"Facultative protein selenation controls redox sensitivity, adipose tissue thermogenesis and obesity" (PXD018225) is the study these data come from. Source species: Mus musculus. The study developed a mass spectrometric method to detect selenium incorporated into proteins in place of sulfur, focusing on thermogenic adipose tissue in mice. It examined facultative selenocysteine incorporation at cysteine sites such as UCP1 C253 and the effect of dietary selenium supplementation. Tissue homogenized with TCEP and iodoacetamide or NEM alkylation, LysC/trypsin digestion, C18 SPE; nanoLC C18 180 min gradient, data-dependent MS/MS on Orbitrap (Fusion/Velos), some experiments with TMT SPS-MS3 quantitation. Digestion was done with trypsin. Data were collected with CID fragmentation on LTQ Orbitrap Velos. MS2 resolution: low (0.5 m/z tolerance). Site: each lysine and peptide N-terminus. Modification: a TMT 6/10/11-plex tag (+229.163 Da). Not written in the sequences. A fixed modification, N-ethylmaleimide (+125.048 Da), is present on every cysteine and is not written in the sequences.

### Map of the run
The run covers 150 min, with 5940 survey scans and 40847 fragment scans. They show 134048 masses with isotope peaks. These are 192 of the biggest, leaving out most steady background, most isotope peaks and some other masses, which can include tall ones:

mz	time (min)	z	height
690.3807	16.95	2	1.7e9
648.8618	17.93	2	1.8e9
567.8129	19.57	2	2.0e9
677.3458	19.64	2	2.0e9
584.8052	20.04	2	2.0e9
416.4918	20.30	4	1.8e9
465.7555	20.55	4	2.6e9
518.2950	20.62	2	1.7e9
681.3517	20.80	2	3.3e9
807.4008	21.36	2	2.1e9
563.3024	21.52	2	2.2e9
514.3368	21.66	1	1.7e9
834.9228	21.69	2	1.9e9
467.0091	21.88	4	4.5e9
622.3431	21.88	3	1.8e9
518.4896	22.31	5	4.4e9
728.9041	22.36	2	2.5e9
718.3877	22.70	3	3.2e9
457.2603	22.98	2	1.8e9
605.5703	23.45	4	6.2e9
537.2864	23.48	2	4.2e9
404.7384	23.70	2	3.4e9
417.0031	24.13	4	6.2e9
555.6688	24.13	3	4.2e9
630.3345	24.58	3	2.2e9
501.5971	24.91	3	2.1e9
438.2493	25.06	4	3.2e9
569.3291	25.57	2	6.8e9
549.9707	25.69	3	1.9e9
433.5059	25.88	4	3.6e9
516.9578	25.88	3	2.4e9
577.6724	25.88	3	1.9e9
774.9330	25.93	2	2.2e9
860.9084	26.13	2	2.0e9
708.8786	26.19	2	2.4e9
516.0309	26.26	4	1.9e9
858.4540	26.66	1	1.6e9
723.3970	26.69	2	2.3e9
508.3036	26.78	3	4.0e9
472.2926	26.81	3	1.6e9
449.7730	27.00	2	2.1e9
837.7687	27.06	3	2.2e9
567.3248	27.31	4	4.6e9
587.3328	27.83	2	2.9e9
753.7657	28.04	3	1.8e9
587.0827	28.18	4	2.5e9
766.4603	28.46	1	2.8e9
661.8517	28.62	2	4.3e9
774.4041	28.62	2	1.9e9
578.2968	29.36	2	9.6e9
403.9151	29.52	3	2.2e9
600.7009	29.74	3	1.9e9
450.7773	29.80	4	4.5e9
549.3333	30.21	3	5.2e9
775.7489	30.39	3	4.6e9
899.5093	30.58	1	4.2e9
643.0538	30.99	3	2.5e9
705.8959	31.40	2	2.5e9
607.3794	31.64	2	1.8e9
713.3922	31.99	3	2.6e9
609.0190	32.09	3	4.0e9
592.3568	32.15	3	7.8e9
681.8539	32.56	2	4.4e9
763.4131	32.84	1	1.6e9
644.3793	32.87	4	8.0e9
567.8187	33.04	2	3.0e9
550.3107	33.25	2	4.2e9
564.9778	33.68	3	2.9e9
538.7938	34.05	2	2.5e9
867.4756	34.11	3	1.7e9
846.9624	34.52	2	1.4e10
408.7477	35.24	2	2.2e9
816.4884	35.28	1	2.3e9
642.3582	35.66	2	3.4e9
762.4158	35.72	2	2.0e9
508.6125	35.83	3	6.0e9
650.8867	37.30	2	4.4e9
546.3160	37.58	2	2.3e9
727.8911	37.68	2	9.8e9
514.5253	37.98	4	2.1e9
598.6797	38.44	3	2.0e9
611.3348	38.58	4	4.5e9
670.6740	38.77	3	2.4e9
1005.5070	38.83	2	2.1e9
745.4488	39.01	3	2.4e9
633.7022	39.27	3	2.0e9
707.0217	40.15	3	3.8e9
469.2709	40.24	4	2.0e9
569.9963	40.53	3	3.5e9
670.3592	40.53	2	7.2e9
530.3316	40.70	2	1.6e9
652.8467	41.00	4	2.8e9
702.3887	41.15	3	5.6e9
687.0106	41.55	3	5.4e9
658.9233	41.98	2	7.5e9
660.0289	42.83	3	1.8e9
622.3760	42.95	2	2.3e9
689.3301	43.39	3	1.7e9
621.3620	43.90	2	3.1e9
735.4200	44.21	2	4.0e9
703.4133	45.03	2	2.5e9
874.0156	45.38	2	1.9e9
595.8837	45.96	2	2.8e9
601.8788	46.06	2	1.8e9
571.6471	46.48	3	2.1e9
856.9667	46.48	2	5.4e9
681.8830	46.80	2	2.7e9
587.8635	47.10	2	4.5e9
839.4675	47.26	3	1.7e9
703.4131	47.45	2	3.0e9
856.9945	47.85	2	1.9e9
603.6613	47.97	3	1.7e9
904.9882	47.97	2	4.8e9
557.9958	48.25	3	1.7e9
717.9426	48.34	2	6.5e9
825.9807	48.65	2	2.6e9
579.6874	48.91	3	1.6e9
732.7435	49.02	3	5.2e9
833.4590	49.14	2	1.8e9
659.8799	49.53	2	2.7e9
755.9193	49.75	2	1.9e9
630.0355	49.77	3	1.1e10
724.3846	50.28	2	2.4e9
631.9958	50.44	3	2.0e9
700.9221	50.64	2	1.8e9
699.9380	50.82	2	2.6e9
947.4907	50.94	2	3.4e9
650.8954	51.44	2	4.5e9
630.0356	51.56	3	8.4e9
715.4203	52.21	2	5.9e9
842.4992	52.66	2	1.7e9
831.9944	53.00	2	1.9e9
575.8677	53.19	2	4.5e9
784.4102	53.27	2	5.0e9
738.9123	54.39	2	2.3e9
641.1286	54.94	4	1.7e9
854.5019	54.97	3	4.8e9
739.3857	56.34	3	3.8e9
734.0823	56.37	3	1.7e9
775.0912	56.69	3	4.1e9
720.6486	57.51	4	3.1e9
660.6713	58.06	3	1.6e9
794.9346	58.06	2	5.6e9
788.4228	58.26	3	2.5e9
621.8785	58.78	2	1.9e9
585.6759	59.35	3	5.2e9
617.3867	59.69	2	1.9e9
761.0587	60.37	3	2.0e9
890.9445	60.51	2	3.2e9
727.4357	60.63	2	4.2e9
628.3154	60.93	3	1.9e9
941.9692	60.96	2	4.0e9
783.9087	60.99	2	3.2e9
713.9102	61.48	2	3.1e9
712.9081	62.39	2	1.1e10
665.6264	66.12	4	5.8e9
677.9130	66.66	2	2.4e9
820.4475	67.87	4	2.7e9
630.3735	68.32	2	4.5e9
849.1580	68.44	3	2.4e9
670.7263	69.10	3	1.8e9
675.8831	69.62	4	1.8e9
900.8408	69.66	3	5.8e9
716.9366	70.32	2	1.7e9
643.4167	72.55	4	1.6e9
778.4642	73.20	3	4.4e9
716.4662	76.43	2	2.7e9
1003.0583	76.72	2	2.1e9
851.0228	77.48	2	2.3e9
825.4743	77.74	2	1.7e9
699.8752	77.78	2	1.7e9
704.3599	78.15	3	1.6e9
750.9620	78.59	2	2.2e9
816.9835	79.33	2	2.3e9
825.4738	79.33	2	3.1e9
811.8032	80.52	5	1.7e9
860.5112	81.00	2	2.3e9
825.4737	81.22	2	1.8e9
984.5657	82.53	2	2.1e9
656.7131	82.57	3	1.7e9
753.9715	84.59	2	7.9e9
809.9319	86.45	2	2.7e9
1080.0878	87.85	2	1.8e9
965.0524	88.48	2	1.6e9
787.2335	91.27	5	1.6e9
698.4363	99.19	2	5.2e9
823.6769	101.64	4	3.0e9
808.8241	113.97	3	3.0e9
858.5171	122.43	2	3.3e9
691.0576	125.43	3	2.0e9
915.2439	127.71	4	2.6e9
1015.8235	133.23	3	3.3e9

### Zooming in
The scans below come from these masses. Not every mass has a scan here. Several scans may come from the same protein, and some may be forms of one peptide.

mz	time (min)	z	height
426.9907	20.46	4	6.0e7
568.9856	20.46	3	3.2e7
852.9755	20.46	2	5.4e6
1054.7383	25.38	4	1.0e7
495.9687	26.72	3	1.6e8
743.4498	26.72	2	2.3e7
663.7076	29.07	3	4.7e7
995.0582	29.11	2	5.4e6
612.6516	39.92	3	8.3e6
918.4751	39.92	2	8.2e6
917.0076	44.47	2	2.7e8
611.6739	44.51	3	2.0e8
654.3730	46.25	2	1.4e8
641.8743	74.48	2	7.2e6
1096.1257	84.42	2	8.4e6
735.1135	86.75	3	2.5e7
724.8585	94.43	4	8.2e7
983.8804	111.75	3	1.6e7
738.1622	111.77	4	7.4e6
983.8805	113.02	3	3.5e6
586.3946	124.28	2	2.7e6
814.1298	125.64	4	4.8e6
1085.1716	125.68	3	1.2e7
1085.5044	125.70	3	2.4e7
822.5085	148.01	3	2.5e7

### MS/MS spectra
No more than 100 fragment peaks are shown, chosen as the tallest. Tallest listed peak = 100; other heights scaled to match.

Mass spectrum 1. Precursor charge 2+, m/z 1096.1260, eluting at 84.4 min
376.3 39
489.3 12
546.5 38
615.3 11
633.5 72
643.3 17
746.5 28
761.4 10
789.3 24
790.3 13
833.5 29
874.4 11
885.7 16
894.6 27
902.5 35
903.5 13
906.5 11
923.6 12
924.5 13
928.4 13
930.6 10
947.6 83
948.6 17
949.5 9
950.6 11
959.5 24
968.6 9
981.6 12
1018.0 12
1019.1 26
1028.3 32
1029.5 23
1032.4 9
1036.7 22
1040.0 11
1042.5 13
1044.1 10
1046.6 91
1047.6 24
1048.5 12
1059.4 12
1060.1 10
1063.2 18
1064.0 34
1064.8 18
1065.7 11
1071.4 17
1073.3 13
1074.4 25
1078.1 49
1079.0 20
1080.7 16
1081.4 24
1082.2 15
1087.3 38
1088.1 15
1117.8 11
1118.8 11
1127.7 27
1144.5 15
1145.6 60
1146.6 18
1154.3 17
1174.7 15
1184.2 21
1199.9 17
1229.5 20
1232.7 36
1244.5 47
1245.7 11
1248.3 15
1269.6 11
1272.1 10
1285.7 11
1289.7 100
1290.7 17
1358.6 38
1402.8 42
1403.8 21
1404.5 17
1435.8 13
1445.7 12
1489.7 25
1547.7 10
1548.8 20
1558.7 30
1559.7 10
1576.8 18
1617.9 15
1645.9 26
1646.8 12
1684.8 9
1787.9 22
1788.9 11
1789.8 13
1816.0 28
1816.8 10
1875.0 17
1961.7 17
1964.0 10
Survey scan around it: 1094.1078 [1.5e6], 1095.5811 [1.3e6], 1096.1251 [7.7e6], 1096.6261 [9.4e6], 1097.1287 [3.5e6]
Annotation: y2 489.3; y3 546.5; y4 633.5; y5 746.5; y6 833.5; y7 947.6; y10 1232.7; y11 1289.7; y12 1402.8; y13 1489.7; y14 1576.8; y16 1787.9; y16^2 894.6; y17 1875.0; b4 615.3; b6 789.3; b7 902.5; b8 959.5; b11 1244.5; b12 1358.6; b13 1445.7; b14 1558.7; b15 1645.9; b17 1816.0; y7-NH3 930.6; a6 761.4; a7 874.4; y1 or a2 376.3; y8 or b9 1046.6; y9-H2O or b10-H2O 1127.7; y9 or b10 1145.6; parent-H2O^2 1087.3; b6 13C 790.3; b7 13C 903.5; y7 13C 948.6; b11 13C 1245.7; y11 13C 1290.7; y12 13C 1403.8; b14 13C 1559.7; b15 13C 1646.8; y16 13C 1788.9; b17 13C 1816.8
Leading candidate: SSPNSSLGSVVNSLSGLK
Confidence in the match: 99%
Competing matches: none found
Source protein: DENN domain-containing protein 4C (Dennd4c, A6H8H2)

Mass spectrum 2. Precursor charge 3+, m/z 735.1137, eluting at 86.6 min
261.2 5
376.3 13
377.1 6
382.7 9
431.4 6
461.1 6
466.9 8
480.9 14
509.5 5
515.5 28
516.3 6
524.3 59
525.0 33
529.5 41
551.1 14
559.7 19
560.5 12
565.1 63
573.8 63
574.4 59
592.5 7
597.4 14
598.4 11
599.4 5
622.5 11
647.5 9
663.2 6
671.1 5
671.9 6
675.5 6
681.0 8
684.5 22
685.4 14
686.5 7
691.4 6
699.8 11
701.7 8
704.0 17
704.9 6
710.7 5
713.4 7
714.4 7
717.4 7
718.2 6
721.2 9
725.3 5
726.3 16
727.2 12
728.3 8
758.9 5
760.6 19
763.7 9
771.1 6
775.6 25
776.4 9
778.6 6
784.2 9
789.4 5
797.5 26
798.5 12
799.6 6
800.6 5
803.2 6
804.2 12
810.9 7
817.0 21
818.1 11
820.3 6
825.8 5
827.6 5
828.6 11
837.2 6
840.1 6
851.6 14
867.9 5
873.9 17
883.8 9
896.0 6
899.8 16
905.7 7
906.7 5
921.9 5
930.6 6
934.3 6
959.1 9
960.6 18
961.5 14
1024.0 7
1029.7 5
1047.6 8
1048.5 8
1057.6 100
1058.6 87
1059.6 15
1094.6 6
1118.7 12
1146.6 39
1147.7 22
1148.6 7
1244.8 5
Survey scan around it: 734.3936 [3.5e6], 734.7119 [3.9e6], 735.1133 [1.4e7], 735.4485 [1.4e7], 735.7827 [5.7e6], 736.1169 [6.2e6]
Annotation: y5 597.4; y6 684.5; y7 797.5; y9 1057.6; y9^2 529.5; y12^2 671.9; b5^2 382.7; b8 1047.6; b8^2 524.3; b9 1146.6; b9^2 573.8; b11^2 704.0; b12^2 760.6; b13^2 804.2; b8-H2O 1029.7; b9-H2O^2 565.1; b7^2 or y8^2 480.9; y11^2 or b10^2 622.5; y8 or b7 960.6; y7 13C 798.5; b9 13C 1147.7
Leading candidate: RPSPPPVSVPYLSPLVLR
Confidence in the match: 99%
Competing matches: none found
Source protein: DENN domain-containing protein 4C (Dennd4c, A6H8H2)

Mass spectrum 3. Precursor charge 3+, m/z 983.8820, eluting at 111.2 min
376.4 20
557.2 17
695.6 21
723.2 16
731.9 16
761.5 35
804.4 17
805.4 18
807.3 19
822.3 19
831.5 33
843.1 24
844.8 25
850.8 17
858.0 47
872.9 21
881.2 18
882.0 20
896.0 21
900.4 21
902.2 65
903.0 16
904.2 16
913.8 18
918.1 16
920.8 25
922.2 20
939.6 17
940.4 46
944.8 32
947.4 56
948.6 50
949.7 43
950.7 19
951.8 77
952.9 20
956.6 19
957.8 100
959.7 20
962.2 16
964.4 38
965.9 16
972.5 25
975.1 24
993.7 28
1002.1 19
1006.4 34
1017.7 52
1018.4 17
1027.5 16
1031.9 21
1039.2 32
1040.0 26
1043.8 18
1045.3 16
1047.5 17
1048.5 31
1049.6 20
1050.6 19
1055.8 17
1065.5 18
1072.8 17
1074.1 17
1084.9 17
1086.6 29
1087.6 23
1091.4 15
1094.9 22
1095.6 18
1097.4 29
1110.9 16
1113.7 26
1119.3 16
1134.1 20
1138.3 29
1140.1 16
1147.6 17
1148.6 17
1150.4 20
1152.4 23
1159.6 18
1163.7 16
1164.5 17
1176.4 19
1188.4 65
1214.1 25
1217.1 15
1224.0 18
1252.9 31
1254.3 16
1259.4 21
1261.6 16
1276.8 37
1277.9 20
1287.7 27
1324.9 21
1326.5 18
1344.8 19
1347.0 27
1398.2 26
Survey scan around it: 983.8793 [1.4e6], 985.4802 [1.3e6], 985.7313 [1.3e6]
Annotation: y1 376.4; y4 761.5; y5 947.4; y6 1048.5; y7 1147.6; b6 1113.7; b9^2 723.2; b12^2 902.2; b13^2 951.8; b14^2 1002.1; b16^2 1188.4; b18^2 1287.7; y3-H2O or b6^2 557.2; y6 13C 1049.6
Leading candidate: KGDILQIMSQDDVTWWQAK
Confidence in the match: 98%
Competing matches: none found
Source protein: MAGUK p55 subfamily member 7 (Mpp7, Q8BVD5)

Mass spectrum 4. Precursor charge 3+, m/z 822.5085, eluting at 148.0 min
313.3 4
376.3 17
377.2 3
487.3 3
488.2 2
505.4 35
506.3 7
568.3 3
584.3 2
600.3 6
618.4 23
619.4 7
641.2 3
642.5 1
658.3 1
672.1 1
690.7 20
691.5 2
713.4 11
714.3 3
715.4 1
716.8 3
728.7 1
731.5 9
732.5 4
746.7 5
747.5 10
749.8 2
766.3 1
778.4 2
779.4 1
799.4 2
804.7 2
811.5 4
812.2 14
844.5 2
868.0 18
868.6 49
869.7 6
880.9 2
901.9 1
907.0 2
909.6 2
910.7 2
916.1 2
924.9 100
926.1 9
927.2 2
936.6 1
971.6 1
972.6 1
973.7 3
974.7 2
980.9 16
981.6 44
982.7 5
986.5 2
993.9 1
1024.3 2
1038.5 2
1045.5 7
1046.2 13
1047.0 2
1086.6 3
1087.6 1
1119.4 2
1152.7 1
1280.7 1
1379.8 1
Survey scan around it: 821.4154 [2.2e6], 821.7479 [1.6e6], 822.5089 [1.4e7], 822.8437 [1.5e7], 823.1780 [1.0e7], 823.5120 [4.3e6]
Annotation: y1 376.3; y2 505.4; y3 618.4; y4 731.5; y5 844.5; y6 973.7; y7 1086.6; b5 713.4; b11^2 641.2; b12^2 690.7; b14^2 811.5; b16^2 924.9; b15^2 or y14-H2O^2 868.0; b17^2 or b8 980.9; y1 13C 377.2; y2 13C 506.3; y3 13C 619.4; b5 13C 714.3; y4 13C 732.5; y7 13C 1087.6
Leading candidate: ALAVEPGLTAQVLELLLEK
Confidence in the match: 99%
Competing matches: none found
Source protein: Maestro heat-like repeat-containing protein family member 1 (Mroh1, E0CZ22)

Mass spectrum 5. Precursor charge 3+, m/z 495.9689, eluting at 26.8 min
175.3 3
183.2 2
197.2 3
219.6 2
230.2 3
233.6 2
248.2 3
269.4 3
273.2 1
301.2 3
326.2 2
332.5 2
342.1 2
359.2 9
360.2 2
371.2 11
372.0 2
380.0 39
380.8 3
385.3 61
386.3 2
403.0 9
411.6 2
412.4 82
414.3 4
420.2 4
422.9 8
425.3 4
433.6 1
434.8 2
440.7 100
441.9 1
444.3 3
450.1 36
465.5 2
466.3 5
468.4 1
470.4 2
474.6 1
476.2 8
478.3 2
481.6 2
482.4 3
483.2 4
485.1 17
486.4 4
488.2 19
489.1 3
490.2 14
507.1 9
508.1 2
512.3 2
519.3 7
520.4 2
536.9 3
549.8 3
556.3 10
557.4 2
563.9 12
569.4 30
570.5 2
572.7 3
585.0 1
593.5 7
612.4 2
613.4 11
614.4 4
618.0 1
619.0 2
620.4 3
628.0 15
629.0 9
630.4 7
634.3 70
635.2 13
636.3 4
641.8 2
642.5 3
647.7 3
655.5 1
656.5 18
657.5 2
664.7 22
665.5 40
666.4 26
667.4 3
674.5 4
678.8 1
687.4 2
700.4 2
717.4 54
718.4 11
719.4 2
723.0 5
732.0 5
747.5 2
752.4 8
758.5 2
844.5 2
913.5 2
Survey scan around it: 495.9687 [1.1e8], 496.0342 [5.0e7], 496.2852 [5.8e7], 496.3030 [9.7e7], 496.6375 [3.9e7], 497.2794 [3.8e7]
Annotation: y1 175.3; y4 507.1; y5 620.4; y6 717.4; y6^2 359.2; y10^2 536.9; y11^2 593.5; b1 301.2; b2 414.3; b3 485.1; b4 556.3; b5 613.4; b6^2 385.3; b9^2 563.9; b10^2 628.0; b11^2 656.5; y4 13C 508.1; b4 13C 557.4; b5 13C 614.4; y6 13C 718.4
Leading candidate: ALAAGRPLFQGR
Confidence in the match: 99%
Competing matches: none found
Source protein: Mpv17-like protein 2 (Mpv17l2, Q8VIK2)

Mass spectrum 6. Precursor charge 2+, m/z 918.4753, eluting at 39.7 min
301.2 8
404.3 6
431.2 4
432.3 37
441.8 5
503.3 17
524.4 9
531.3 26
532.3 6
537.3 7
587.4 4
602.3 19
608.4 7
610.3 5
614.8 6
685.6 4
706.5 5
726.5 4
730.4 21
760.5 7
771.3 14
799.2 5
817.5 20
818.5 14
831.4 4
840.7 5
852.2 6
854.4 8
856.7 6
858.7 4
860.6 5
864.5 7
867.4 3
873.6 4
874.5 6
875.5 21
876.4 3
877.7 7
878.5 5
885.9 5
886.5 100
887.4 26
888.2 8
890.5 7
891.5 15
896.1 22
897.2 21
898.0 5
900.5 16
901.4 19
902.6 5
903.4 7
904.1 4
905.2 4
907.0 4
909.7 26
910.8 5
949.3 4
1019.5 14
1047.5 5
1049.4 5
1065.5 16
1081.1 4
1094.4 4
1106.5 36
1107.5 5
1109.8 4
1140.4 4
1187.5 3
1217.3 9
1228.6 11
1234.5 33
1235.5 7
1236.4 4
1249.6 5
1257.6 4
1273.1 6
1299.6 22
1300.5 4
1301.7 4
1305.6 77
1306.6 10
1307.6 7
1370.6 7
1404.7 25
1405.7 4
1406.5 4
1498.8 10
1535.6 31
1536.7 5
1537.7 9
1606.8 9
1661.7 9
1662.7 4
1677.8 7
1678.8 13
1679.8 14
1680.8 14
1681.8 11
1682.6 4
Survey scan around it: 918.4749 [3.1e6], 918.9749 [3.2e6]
Annotation: y4 537.3; y5 608.4; y6 771.3; y8 1019.5; y9 1106.5; y10 1234.5; y11 1305.6; y12 1404.7; y13 1535.6; b1 301.2; b2 432.3; b3 531.3; b4 602.3; b5 730.4; b6 817.5; b8 1065.5; b9 1228.6; b10 1299.6; b11 1370.6; b12 1498.8; b13 1661.7; b7-H2O 900.5; b8-H2O 1047.5; a2 404.3; a3 503.3; a7 890.5; b7-NH3 or y7-NH3 901.4; parent-H2O^2 909.7; b3 13C 532.3; y9 13C 1107.5; y10 13C 1235.5; b10 13C 1300.5; y11 13C 1306.6; y12 13C 1405.7; y13 13C 1536.7; b13 13C 1662.7
Leading candidate: AMVAQSTFYAAQYR
Confidence in the match: 99%
Competing matches: none found
Source protein: Exostosin-like 3 (Extl3, Q5DU26)

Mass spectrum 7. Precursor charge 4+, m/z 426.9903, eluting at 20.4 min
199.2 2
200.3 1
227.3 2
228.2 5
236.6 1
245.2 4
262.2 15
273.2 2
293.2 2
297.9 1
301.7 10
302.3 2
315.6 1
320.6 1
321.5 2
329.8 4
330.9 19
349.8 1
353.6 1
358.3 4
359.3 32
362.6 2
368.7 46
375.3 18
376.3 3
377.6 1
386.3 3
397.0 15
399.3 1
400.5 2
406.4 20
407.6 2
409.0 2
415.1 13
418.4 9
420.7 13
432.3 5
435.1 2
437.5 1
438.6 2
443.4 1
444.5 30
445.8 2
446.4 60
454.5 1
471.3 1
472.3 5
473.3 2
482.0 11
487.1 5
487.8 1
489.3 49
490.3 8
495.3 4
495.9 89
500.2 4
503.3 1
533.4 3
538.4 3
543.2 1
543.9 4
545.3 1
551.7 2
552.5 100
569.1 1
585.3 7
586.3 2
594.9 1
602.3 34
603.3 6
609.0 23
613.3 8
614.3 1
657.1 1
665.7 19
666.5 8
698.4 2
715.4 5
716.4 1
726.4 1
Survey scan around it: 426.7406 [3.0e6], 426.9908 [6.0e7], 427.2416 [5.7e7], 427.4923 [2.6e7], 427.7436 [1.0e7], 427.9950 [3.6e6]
Annotation: y2 262.2; y3 375.3; y4 489.3; y5 602.3; y5^2 301.7; y6 715.4; y9^2 533.4; y11^3 420.7; b6^2 446.4; b7^2 495.9; b7^3 330.9; b8^2 552.5; b9^2 609.0; b9^3 406.4; b10^2 665.7; b10^3 444.5; b11^3 482.0; y3 13C 376.3; y4 13C 490.3; y5 13C 603.3; y6 13C 716.4
Leading candidate: TDGHNHVIINLSR
Confidence in the match: 99%
Competing matches: none found
Source protein: Exostosin-like 3 (Extl3, Q5DU26)

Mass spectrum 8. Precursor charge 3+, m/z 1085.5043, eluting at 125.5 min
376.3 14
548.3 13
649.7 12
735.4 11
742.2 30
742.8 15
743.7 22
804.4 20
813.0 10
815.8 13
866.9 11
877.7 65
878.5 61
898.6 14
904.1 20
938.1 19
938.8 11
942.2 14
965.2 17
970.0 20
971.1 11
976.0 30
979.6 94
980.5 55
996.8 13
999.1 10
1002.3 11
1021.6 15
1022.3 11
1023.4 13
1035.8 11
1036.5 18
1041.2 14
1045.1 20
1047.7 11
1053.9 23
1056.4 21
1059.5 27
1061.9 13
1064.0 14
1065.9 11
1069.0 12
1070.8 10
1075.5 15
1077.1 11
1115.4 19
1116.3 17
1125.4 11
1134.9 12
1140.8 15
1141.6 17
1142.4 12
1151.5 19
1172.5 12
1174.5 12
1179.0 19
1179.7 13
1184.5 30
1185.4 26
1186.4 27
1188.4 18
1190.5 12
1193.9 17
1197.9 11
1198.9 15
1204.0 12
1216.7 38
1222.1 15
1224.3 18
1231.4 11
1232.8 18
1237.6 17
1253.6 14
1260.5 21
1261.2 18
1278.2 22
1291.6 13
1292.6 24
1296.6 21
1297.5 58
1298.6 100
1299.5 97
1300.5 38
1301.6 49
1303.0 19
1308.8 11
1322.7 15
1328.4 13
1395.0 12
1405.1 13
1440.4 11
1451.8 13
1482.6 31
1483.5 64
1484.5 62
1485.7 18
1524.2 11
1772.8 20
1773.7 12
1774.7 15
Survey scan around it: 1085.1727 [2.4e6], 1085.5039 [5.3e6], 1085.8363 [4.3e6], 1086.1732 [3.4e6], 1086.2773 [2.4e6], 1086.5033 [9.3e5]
Annotation: y1 376.3; y3 735.4; y7 1141.6; y10 1482.6; y10^2 742.2; y15^2 1035.8; b7 1184.5; b8 1297.5; b11^2 813.0; b12-H2O^2 877.7; y7 13C 1142.4; b7 13C 1185.4
Leading candidate: GETYCLYLPETFPEDGGEYMCK with an M+1 precursor
Confidence in the match: 90%
Competing matches: none found
Source protein: Nexilin (Nexn, Q7TPW1)

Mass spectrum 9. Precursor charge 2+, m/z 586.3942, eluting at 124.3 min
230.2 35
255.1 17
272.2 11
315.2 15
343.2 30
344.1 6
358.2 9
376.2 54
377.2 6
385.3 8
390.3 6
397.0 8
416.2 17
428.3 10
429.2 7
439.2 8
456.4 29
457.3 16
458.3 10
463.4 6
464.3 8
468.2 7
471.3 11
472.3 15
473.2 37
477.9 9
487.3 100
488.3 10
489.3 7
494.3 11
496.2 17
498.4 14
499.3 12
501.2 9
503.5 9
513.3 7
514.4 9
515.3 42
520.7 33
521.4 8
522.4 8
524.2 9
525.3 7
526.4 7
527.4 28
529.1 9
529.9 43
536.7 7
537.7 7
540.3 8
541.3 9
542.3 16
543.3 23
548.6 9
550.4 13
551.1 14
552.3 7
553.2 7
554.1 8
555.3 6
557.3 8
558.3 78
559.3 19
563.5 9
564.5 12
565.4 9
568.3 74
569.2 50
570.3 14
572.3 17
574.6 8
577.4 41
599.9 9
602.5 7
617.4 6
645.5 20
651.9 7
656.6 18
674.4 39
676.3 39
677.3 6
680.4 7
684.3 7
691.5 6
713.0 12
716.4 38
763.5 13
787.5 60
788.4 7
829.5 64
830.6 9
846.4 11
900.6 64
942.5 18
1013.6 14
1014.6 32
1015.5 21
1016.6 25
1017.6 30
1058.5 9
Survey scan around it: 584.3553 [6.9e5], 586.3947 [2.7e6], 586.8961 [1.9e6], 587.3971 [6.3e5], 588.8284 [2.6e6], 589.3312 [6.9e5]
Annotation: y2 272.2; y3 385.3; y4 498.4; y5 645.5; y6 716.4; y7 829.5; b1 343.2; b2 456.4; b3 527.4; b4 674.4; b5 787.5; b6 900.6; a1 315.2; a2 428.3; parent-H2O^2 577.4; b5 13C 788.4; y7 13C 830.6
Leading candidate: LLAFLLPR
Confidence in the match: 99%
Competing matches: none found
Source protein: Maestro heat-like repeat-containing protein family member 1 (Mroh1, E0CZ22)

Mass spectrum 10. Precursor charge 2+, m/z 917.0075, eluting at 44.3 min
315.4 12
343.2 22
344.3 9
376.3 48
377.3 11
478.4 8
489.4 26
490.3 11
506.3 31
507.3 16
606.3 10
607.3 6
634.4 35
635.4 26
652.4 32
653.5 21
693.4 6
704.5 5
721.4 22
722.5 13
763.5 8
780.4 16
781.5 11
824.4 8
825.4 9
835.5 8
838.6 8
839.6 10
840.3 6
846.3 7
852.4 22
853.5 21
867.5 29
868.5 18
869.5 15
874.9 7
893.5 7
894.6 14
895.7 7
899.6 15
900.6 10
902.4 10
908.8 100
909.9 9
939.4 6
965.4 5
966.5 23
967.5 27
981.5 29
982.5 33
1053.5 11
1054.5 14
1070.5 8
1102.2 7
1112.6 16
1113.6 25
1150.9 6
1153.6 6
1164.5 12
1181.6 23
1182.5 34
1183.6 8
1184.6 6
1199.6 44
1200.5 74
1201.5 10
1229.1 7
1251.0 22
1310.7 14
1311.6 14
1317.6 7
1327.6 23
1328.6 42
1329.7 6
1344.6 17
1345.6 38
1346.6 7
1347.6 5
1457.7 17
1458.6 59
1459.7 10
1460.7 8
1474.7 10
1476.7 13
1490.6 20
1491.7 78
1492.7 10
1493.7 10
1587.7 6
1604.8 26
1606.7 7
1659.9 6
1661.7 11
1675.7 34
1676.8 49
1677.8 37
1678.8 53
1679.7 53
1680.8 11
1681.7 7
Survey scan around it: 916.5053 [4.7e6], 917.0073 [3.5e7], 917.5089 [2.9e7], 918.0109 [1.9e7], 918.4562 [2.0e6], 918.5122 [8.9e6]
Annotation: y1 376.3; y2 489.4; y3 652.4; y4 780.4; y5 867.5; y6 981.5; y7 1112.6; y8 1199.6; y10 1490.6; b1 343.2; b2 506.3; b3 634.4; b4 721.4; b5 852.4; b6 966.5; b7 1053.5; b8 1181.6; b9 1344.6; b10 1457.7; y4-NH3 763.5; y9-NH3 1310.7; b4-NH3 704.5; b5-NH3 835.5; b8-NH3 1164.5; a1 315.4; a2 478.4; a3 606.3; a4 693.4; a5 824.4; a8 1153.6; y9 or b9-NH3 1327.6; y1 13C 377.3; y2 13C 490.3; b4 13C 722.5; y5 13C 868.5; y9-NH3 13C 1311.6
Leading candidate: LYQSMNSQYLK
Confidence in the match: 99%
Competing matches: none found
Source protein: Lysosomal protective protein (Ctsa, P16675)

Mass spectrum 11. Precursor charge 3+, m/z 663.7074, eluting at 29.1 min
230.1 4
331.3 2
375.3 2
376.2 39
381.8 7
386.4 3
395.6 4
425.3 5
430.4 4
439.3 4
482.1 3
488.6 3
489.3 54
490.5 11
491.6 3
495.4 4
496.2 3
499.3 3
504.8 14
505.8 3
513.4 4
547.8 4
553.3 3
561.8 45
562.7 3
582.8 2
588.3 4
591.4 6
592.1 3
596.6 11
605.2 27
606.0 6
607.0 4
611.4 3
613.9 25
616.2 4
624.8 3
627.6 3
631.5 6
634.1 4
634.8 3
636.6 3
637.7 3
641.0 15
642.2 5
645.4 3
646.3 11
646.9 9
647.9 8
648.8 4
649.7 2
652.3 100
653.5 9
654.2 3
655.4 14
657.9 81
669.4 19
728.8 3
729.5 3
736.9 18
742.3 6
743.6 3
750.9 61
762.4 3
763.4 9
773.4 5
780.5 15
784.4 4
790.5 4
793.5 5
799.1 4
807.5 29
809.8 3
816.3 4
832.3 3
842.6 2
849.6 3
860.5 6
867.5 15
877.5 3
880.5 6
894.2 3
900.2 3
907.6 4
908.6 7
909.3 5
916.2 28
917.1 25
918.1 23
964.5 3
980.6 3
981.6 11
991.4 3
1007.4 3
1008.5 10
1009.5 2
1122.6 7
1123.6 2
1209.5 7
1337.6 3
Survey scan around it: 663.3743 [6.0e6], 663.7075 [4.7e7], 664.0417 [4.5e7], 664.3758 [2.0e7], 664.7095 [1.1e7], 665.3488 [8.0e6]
Relative to scan 10, the neutral mass is about 156.10 Da heavier. Recurring here: scan 10's y1, y2, y3, y4, y5 and y6. Shifted by that mass: scan 10's b1 to 499.3 (b2 here), b3 to 790.5 (b4 here), b4 to 877.5 (b5 here), b5 to 1008.5 (b6 here), b6 to 1122.6 (b7 here).
Annotation: y1 376.2; y2 489.3; y3 652.3; y4 780.5; y5 867.5; y6 981.6; b1 386.4; b2 499.3; b4 790.5; b5 877.5; b6 1008.5; b6^2 504.8; b7 1122.6; b7^2 561.8; b8 1209.5; b8^2 605.2; b9 1337.6; b9^2 669.4; b10^2 750.9; b11^2 807.5; y4-NH3 763.4; y9-H2O^2 655.4; y10-H2O^2 736.9; b4-NH3 773.4; b5-NH3 860.5; b8-H2O^2 596.6; parent-H2O^3 657.9; y2 13C 490.5; y3 13C 653.5; b6 13C 1009.5; b7 13C 1123.6
Leading candidate: RLYQSMNSQYLK
Confidence in the match: 99%
Competing matches: none found
Source protein: Lysosomal protective protein (Ctsa, P16675)

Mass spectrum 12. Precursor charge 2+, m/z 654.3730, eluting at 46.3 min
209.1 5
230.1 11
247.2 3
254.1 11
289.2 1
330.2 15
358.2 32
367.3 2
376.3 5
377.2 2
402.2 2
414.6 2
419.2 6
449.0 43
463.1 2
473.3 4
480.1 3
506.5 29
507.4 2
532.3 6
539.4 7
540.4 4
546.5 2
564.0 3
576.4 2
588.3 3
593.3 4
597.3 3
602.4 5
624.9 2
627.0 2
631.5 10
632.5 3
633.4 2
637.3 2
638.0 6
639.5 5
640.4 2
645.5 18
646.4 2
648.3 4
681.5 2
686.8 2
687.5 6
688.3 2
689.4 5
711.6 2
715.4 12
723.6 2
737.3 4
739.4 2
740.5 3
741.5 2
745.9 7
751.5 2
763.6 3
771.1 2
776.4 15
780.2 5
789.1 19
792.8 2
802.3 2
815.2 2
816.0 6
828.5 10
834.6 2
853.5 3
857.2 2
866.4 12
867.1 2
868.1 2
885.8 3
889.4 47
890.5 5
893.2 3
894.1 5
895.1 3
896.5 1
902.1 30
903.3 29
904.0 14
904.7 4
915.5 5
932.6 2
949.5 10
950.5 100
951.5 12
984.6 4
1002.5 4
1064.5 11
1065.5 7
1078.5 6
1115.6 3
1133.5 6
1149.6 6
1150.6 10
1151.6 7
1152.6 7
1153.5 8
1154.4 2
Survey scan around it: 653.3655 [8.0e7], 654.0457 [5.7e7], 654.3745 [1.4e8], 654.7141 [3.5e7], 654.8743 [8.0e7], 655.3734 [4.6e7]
Annotation: y4 480.1; y5 593.3; y7 853.5; y8 950.5; b1 358.2; b3 602.4; b4 715.4; b5 828.5; b6 915.5; b7 1002.5; b8 1133.5; y6-NH3 689.4; y8-H2O 932.6; b7-H2O 984.6; b8-H2O 1115.6; a1 330.2; parent-H2O^2 645.5; y8 13C 951.5
Leading candidate: QPFILSSMR
Confidence in the match: 99%
Competing matches: none found
Source protein: Maestro heat-like repeat-containing protein family member 1 (Mroh1, E0CZ22)

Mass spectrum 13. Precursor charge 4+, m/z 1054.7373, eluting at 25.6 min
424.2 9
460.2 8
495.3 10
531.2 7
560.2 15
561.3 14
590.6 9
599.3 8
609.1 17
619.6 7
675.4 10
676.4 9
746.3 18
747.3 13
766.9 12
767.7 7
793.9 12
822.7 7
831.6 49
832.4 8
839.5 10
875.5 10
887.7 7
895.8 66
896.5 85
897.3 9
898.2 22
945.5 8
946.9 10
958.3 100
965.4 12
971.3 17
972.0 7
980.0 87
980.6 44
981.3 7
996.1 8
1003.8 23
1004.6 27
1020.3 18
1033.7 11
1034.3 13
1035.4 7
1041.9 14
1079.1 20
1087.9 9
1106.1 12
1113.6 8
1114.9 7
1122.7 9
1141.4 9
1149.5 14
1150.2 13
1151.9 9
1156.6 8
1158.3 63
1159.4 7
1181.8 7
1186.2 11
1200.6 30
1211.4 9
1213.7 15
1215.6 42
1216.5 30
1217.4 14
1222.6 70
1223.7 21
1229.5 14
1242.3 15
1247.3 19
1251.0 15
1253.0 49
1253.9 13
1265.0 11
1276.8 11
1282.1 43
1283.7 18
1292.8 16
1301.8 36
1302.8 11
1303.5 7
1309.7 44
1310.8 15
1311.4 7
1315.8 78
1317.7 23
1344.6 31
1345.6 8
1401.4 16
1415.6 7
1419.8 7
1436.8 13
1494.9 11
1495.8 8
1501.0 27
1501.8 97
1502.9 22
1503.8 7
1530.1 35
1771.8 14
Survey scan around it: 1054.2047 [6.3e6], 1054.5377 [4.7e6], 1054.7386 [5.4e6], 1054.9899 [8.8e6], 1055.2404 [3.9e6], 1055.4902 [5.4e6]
Annotation: y4 460.2; y5 531.2; y7 675.4; y8 746.3; y9 875.5; y13 1215.6; y14 1344.6; y15 1415.6; y17^2 793.9; y26^2 1213.7; b8^2 766.9; b9^2 831.6; b10^2 895.8; b12^2 980.0; b14^2 1079.1; b15^2 1122.7; b17^2 1222.6; b18^2 1251.0; b19^2 1315.8; b21^2 1401.4; b22^2 1436.8; b24^2 1530.1; b29^2 1771.8; b18-H2O^2 1242.3; y12 or b16^2 1158.3; y13 13C 1216.5; y14 13C 1345.6
Leading candidate: KWENEEEEEEPAPTSAEGEGNAEGPDAEAGSASTPR
Confidence in the match: 99%
Competing matches: none found
Source protein: Voltage-gated hydrogen channel 1 (Hvcn1, Q3U2S8)

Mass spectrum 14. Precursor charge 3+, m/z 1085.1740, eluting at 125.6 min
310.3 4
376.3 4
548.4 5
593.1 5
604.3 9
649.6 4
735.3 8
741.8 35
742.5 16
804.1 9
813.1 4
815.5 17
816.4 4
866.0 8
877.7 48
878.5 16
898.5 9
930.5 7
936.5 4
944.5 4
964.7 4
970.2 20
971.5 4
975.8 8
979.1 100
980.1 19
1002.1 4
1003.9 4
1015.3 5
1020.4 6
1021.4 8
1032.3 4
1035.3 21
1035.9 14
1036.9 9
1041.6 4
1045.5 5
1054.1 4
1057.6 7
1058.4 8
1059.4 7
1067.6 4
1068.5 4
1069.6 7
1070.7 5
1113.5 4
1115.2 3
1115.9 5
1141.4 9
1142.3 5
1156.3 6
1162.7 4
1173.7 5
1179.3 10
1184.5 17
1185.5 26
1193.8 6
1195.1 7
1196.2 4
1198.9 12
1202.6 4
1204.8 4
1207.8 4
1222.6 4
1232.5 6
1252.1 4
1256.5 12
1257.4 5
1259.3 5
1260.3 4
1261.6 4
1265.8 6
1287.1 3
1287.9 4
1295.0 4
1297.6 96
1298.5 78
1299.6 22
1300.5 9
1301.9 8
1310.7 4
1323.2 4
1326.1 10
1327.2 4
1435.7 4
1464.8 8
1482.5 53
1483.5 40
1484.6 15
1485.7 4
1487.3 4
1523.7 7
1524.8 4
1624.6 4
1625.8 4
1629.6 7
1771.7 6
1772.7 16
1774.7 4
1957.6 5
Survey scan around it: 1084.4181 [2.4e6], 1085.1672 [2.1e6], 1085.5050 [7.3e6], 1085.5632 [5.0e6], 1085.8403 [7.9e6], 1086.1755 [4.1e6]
Annotation: y1 376.3; y2 604.3; y3 735.3; y4 898.5; y7 1141.4; y8 1256.5; y10 1482.5; y10^2 741.8; y11 1629.6; y11^2 815.5; y12^2 866.0; y13^2 930.5; y14^2 979.1; y15^2 1035.3; y17^2 1173.7; b6 1021.4; b7 1184.5; b8 1297.6; b10 1523.7; b12 1771.7; y14-H2O^2 970.2; b11-H2O^2 804.1; b12-H2O^2 877.7; y7 13C 1142.3; y8 13C 1257.4; b8 13C 1298.5; y10 13C 1483.5; b10 13C 1524.8
Leading candidate: GETYCLYLPETFPEDGGEYMCK
Confidence in the match: 99%
Competing matches: none found
Source protein: Nexilin (Nexn, Q7TPW1)

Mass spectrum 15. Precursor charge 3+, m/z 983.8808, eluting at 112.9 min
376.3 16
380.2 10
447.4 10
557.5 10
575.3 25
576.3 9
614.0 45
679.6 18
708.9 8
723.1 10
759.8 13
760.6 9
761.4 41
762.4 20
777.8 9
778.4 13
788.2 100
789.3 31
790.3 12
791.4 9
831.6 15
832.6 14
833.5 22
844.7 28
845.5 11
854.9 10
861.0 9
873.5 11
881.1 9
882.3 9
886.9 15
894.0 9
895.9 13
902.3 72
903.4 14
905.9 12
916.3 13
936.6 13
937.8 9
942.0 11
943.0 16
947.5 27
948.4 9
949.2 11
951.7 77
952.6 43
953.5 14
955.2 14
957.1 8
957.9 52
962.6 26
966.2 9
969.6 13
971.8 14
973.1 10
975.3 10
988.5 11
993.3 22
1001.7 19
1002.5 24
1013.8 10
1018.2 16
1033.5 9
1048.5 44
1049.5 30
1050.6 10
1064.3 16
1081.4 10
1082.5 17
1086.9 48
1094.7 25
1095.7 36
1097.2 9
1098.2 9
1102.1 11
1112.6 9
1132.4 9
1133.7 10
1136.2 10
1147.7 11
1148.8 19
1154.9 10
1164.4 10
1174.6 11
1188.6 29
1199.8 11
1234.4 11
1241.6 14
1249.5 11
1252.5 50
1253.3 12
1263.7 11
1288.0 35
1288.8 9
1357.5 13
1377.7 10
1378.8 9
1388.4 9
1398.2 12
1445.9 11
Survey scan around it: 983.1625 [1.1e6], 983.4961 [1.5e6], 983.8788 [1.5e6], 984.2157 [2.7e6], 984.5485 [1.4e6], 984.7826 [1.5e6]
The same precursor as scan 3, but 2 min later. Recurring here: that scan's b12^2, b13^2, b18^2, y1, y4, y5, y6 and y7.
Annotation: y1 376.3; y2 447.4; y3 575.3; y4 761.4; y5 947.5; y6 1048.5; y7 1147.7; y9 1377.7; b3^2 380.2; b7^2 614.0; b8^2 679.6; b9^2 723.1; b11^2 844.7; b12^2 902.3; b13^2 951.7; b17^2 1252.5; b18^2 1288.0; y3 13C 576.3; y4 13C 762.4; y5 13C 948.4; y6 13C 1049.5; y9 13C 1378.8
Leading candidate: KGDILQIMSQDDVTWWQAK
Confidence in the match: 99%
Competing matches: none found
Source protein: MAGUK p55 subfamily member 7 (Mpp7, Q8BVD5)

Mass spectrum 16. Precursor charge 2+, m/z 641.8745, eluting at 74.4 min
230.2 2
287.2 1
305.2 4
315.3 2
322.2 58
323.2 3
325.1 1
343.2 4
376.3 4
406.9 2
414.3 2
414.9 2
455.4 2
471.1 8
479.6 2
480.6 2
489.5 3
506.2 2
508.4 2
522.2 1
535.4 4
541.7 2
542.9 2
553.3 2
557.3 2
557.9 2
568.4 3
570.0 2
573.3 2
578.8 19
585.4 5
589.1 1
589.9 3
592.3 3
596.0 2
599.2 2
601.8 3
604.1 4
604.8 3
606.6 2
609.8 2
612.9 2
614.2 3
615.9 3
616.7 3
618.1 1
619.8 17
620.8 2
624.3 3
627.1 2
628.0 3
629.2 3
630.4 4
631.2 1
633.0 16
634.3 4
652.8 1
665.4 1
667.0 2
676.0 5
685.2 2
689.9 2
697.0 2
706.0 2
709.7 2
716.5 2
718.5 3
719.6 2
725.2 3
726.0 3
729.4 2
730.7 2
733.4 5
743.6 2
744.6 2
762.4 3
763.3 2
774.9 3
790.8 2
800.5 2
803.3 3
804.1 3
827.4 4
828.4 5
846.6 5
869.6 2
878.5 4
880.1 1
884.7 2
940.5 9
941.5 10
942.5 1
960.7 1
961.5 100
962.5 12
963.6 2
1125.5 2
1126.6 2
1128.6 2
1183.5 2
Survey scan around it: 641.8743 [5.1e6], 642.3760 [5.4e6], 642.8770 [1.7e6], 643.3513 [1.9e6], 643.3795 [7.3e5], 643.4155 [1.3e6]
Annotation: y2 322.2; y7 940.5; b1 343.2; b3 634.3; b4 733.4; b5 846.6; b6 961.5; y2-NH3 305.2; b5-H2O 828.4; a1 315.3; parent-H2O^2 633.0; b6 13C 962.5
Leading candidate: IYQVLDFR
Confidence in the match: 30%
Competing matches: none found
Source protein: General transcription factor 3C polypeptide 5 (Gtf3c5, Q8R2T8), if the peptide is right

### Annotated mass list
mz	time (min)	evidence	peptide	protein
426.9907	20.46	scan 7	TDGHNHVIINLSR	Extl3
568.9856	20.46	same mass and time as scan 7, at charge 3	TDGHNHVIINLSR	Extl3
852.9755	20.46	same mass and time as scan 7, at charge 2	TDGHNHVIINLSR	Extl3
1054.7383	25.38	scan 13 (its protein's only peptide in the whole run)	KWENEEEEEEPAPTSAEGEGNAEGPDAEAGSASTPR	Hvcn1 (rests on one peptide)
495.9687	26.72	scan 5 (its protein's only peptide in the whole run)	ALAAGRPLFQGR	Mpv17l2 (rests on one peptide)
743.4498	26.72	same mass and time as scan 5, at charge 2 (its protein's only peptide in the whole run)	ALAAGRPLFQGR	Mpv17l2 (rests on one peptide)
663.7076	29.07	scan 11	RLYQSMNSQYLK	Ctsa
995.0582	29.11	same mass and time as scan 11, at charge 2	RLYQSMNSQYLK	Ctsa
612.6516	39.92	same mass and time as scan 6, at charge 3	AMVAQSTFYAAQYR	Extl3
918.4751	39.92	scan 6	AMVAQSTFYAAQYR	Extl3
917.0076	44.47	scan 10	LYQSMNSQYLK	Ctsa
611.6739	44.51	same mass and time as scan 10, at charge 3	LYQSMNSQYLK	Ctsa
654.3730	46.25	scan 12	QPFILSSMR	Mroh1
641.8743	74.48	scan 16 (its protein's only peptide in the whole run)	IYQVLDFR (only a guess)	Gtf3c5, if the peptide is right (rests on one peptide)
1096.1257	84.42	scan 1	SSPNSSLGSVVNSLSGLK	Dennd4c
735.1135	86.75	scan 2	RPSPPPVSVPYLSPLVLR	Dennd4c
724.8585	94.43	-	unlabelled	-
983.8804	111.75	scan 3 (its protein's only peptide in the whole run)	KGDILQIMSQDDVTWWQAK	Mpp7 (rests on one peptide)
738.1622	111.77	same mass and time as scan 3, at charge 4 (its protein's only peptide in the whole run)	KGDILQIMSQDDVTWWQAK	Mpp7 (rests on one peptide)
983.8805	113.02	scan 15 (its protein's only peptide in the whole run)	KGDILQIMSQDDVTWWQAK	Mpp7 (rests on one peptide)
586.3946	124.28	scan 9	LLAFLLPR	Mroh1
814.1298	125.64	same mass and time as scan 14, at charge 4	GETYCLYLPETFPEDGGEYMCK	Nexn
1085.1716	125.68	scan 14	GETYCLYLPETFPEDGGEYMCK	Nexn
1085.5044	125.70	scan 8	GETYCLYLPETFPEDGGEYMCK with an M+1 precursor	Nexn
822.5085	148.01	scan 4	ALAVEPGLTAQVLELLLEK	Mroh1

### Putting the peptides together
- Scans 1 and 2: 2 peptides of DENN domain-containing protein 4C (Dennd4c, A6H8H2). These scans cover residues 1328-1345 and 1674-1691 of its 1906 residues.
- Scans 4, 9 and 12: 3 peptides of Maestro heat-like repeat-containing protein family member 1 (Mroh1, E0CZ22). These scans cover residues 350-357, 388-396 and 1150-1168 of its 1640 residues.
- Scans 6 and 7: 2 peptides of Exostosin-like 3 (Extl3, Q5DU26). These scans cover residues 270-282 and 298-311 of its 921 residues.
- Scans 10 and 11: 2 peptides of Lysosomal protective protein (Ctsa, P16675). These scans cover residues 366-377 of its 474 residues.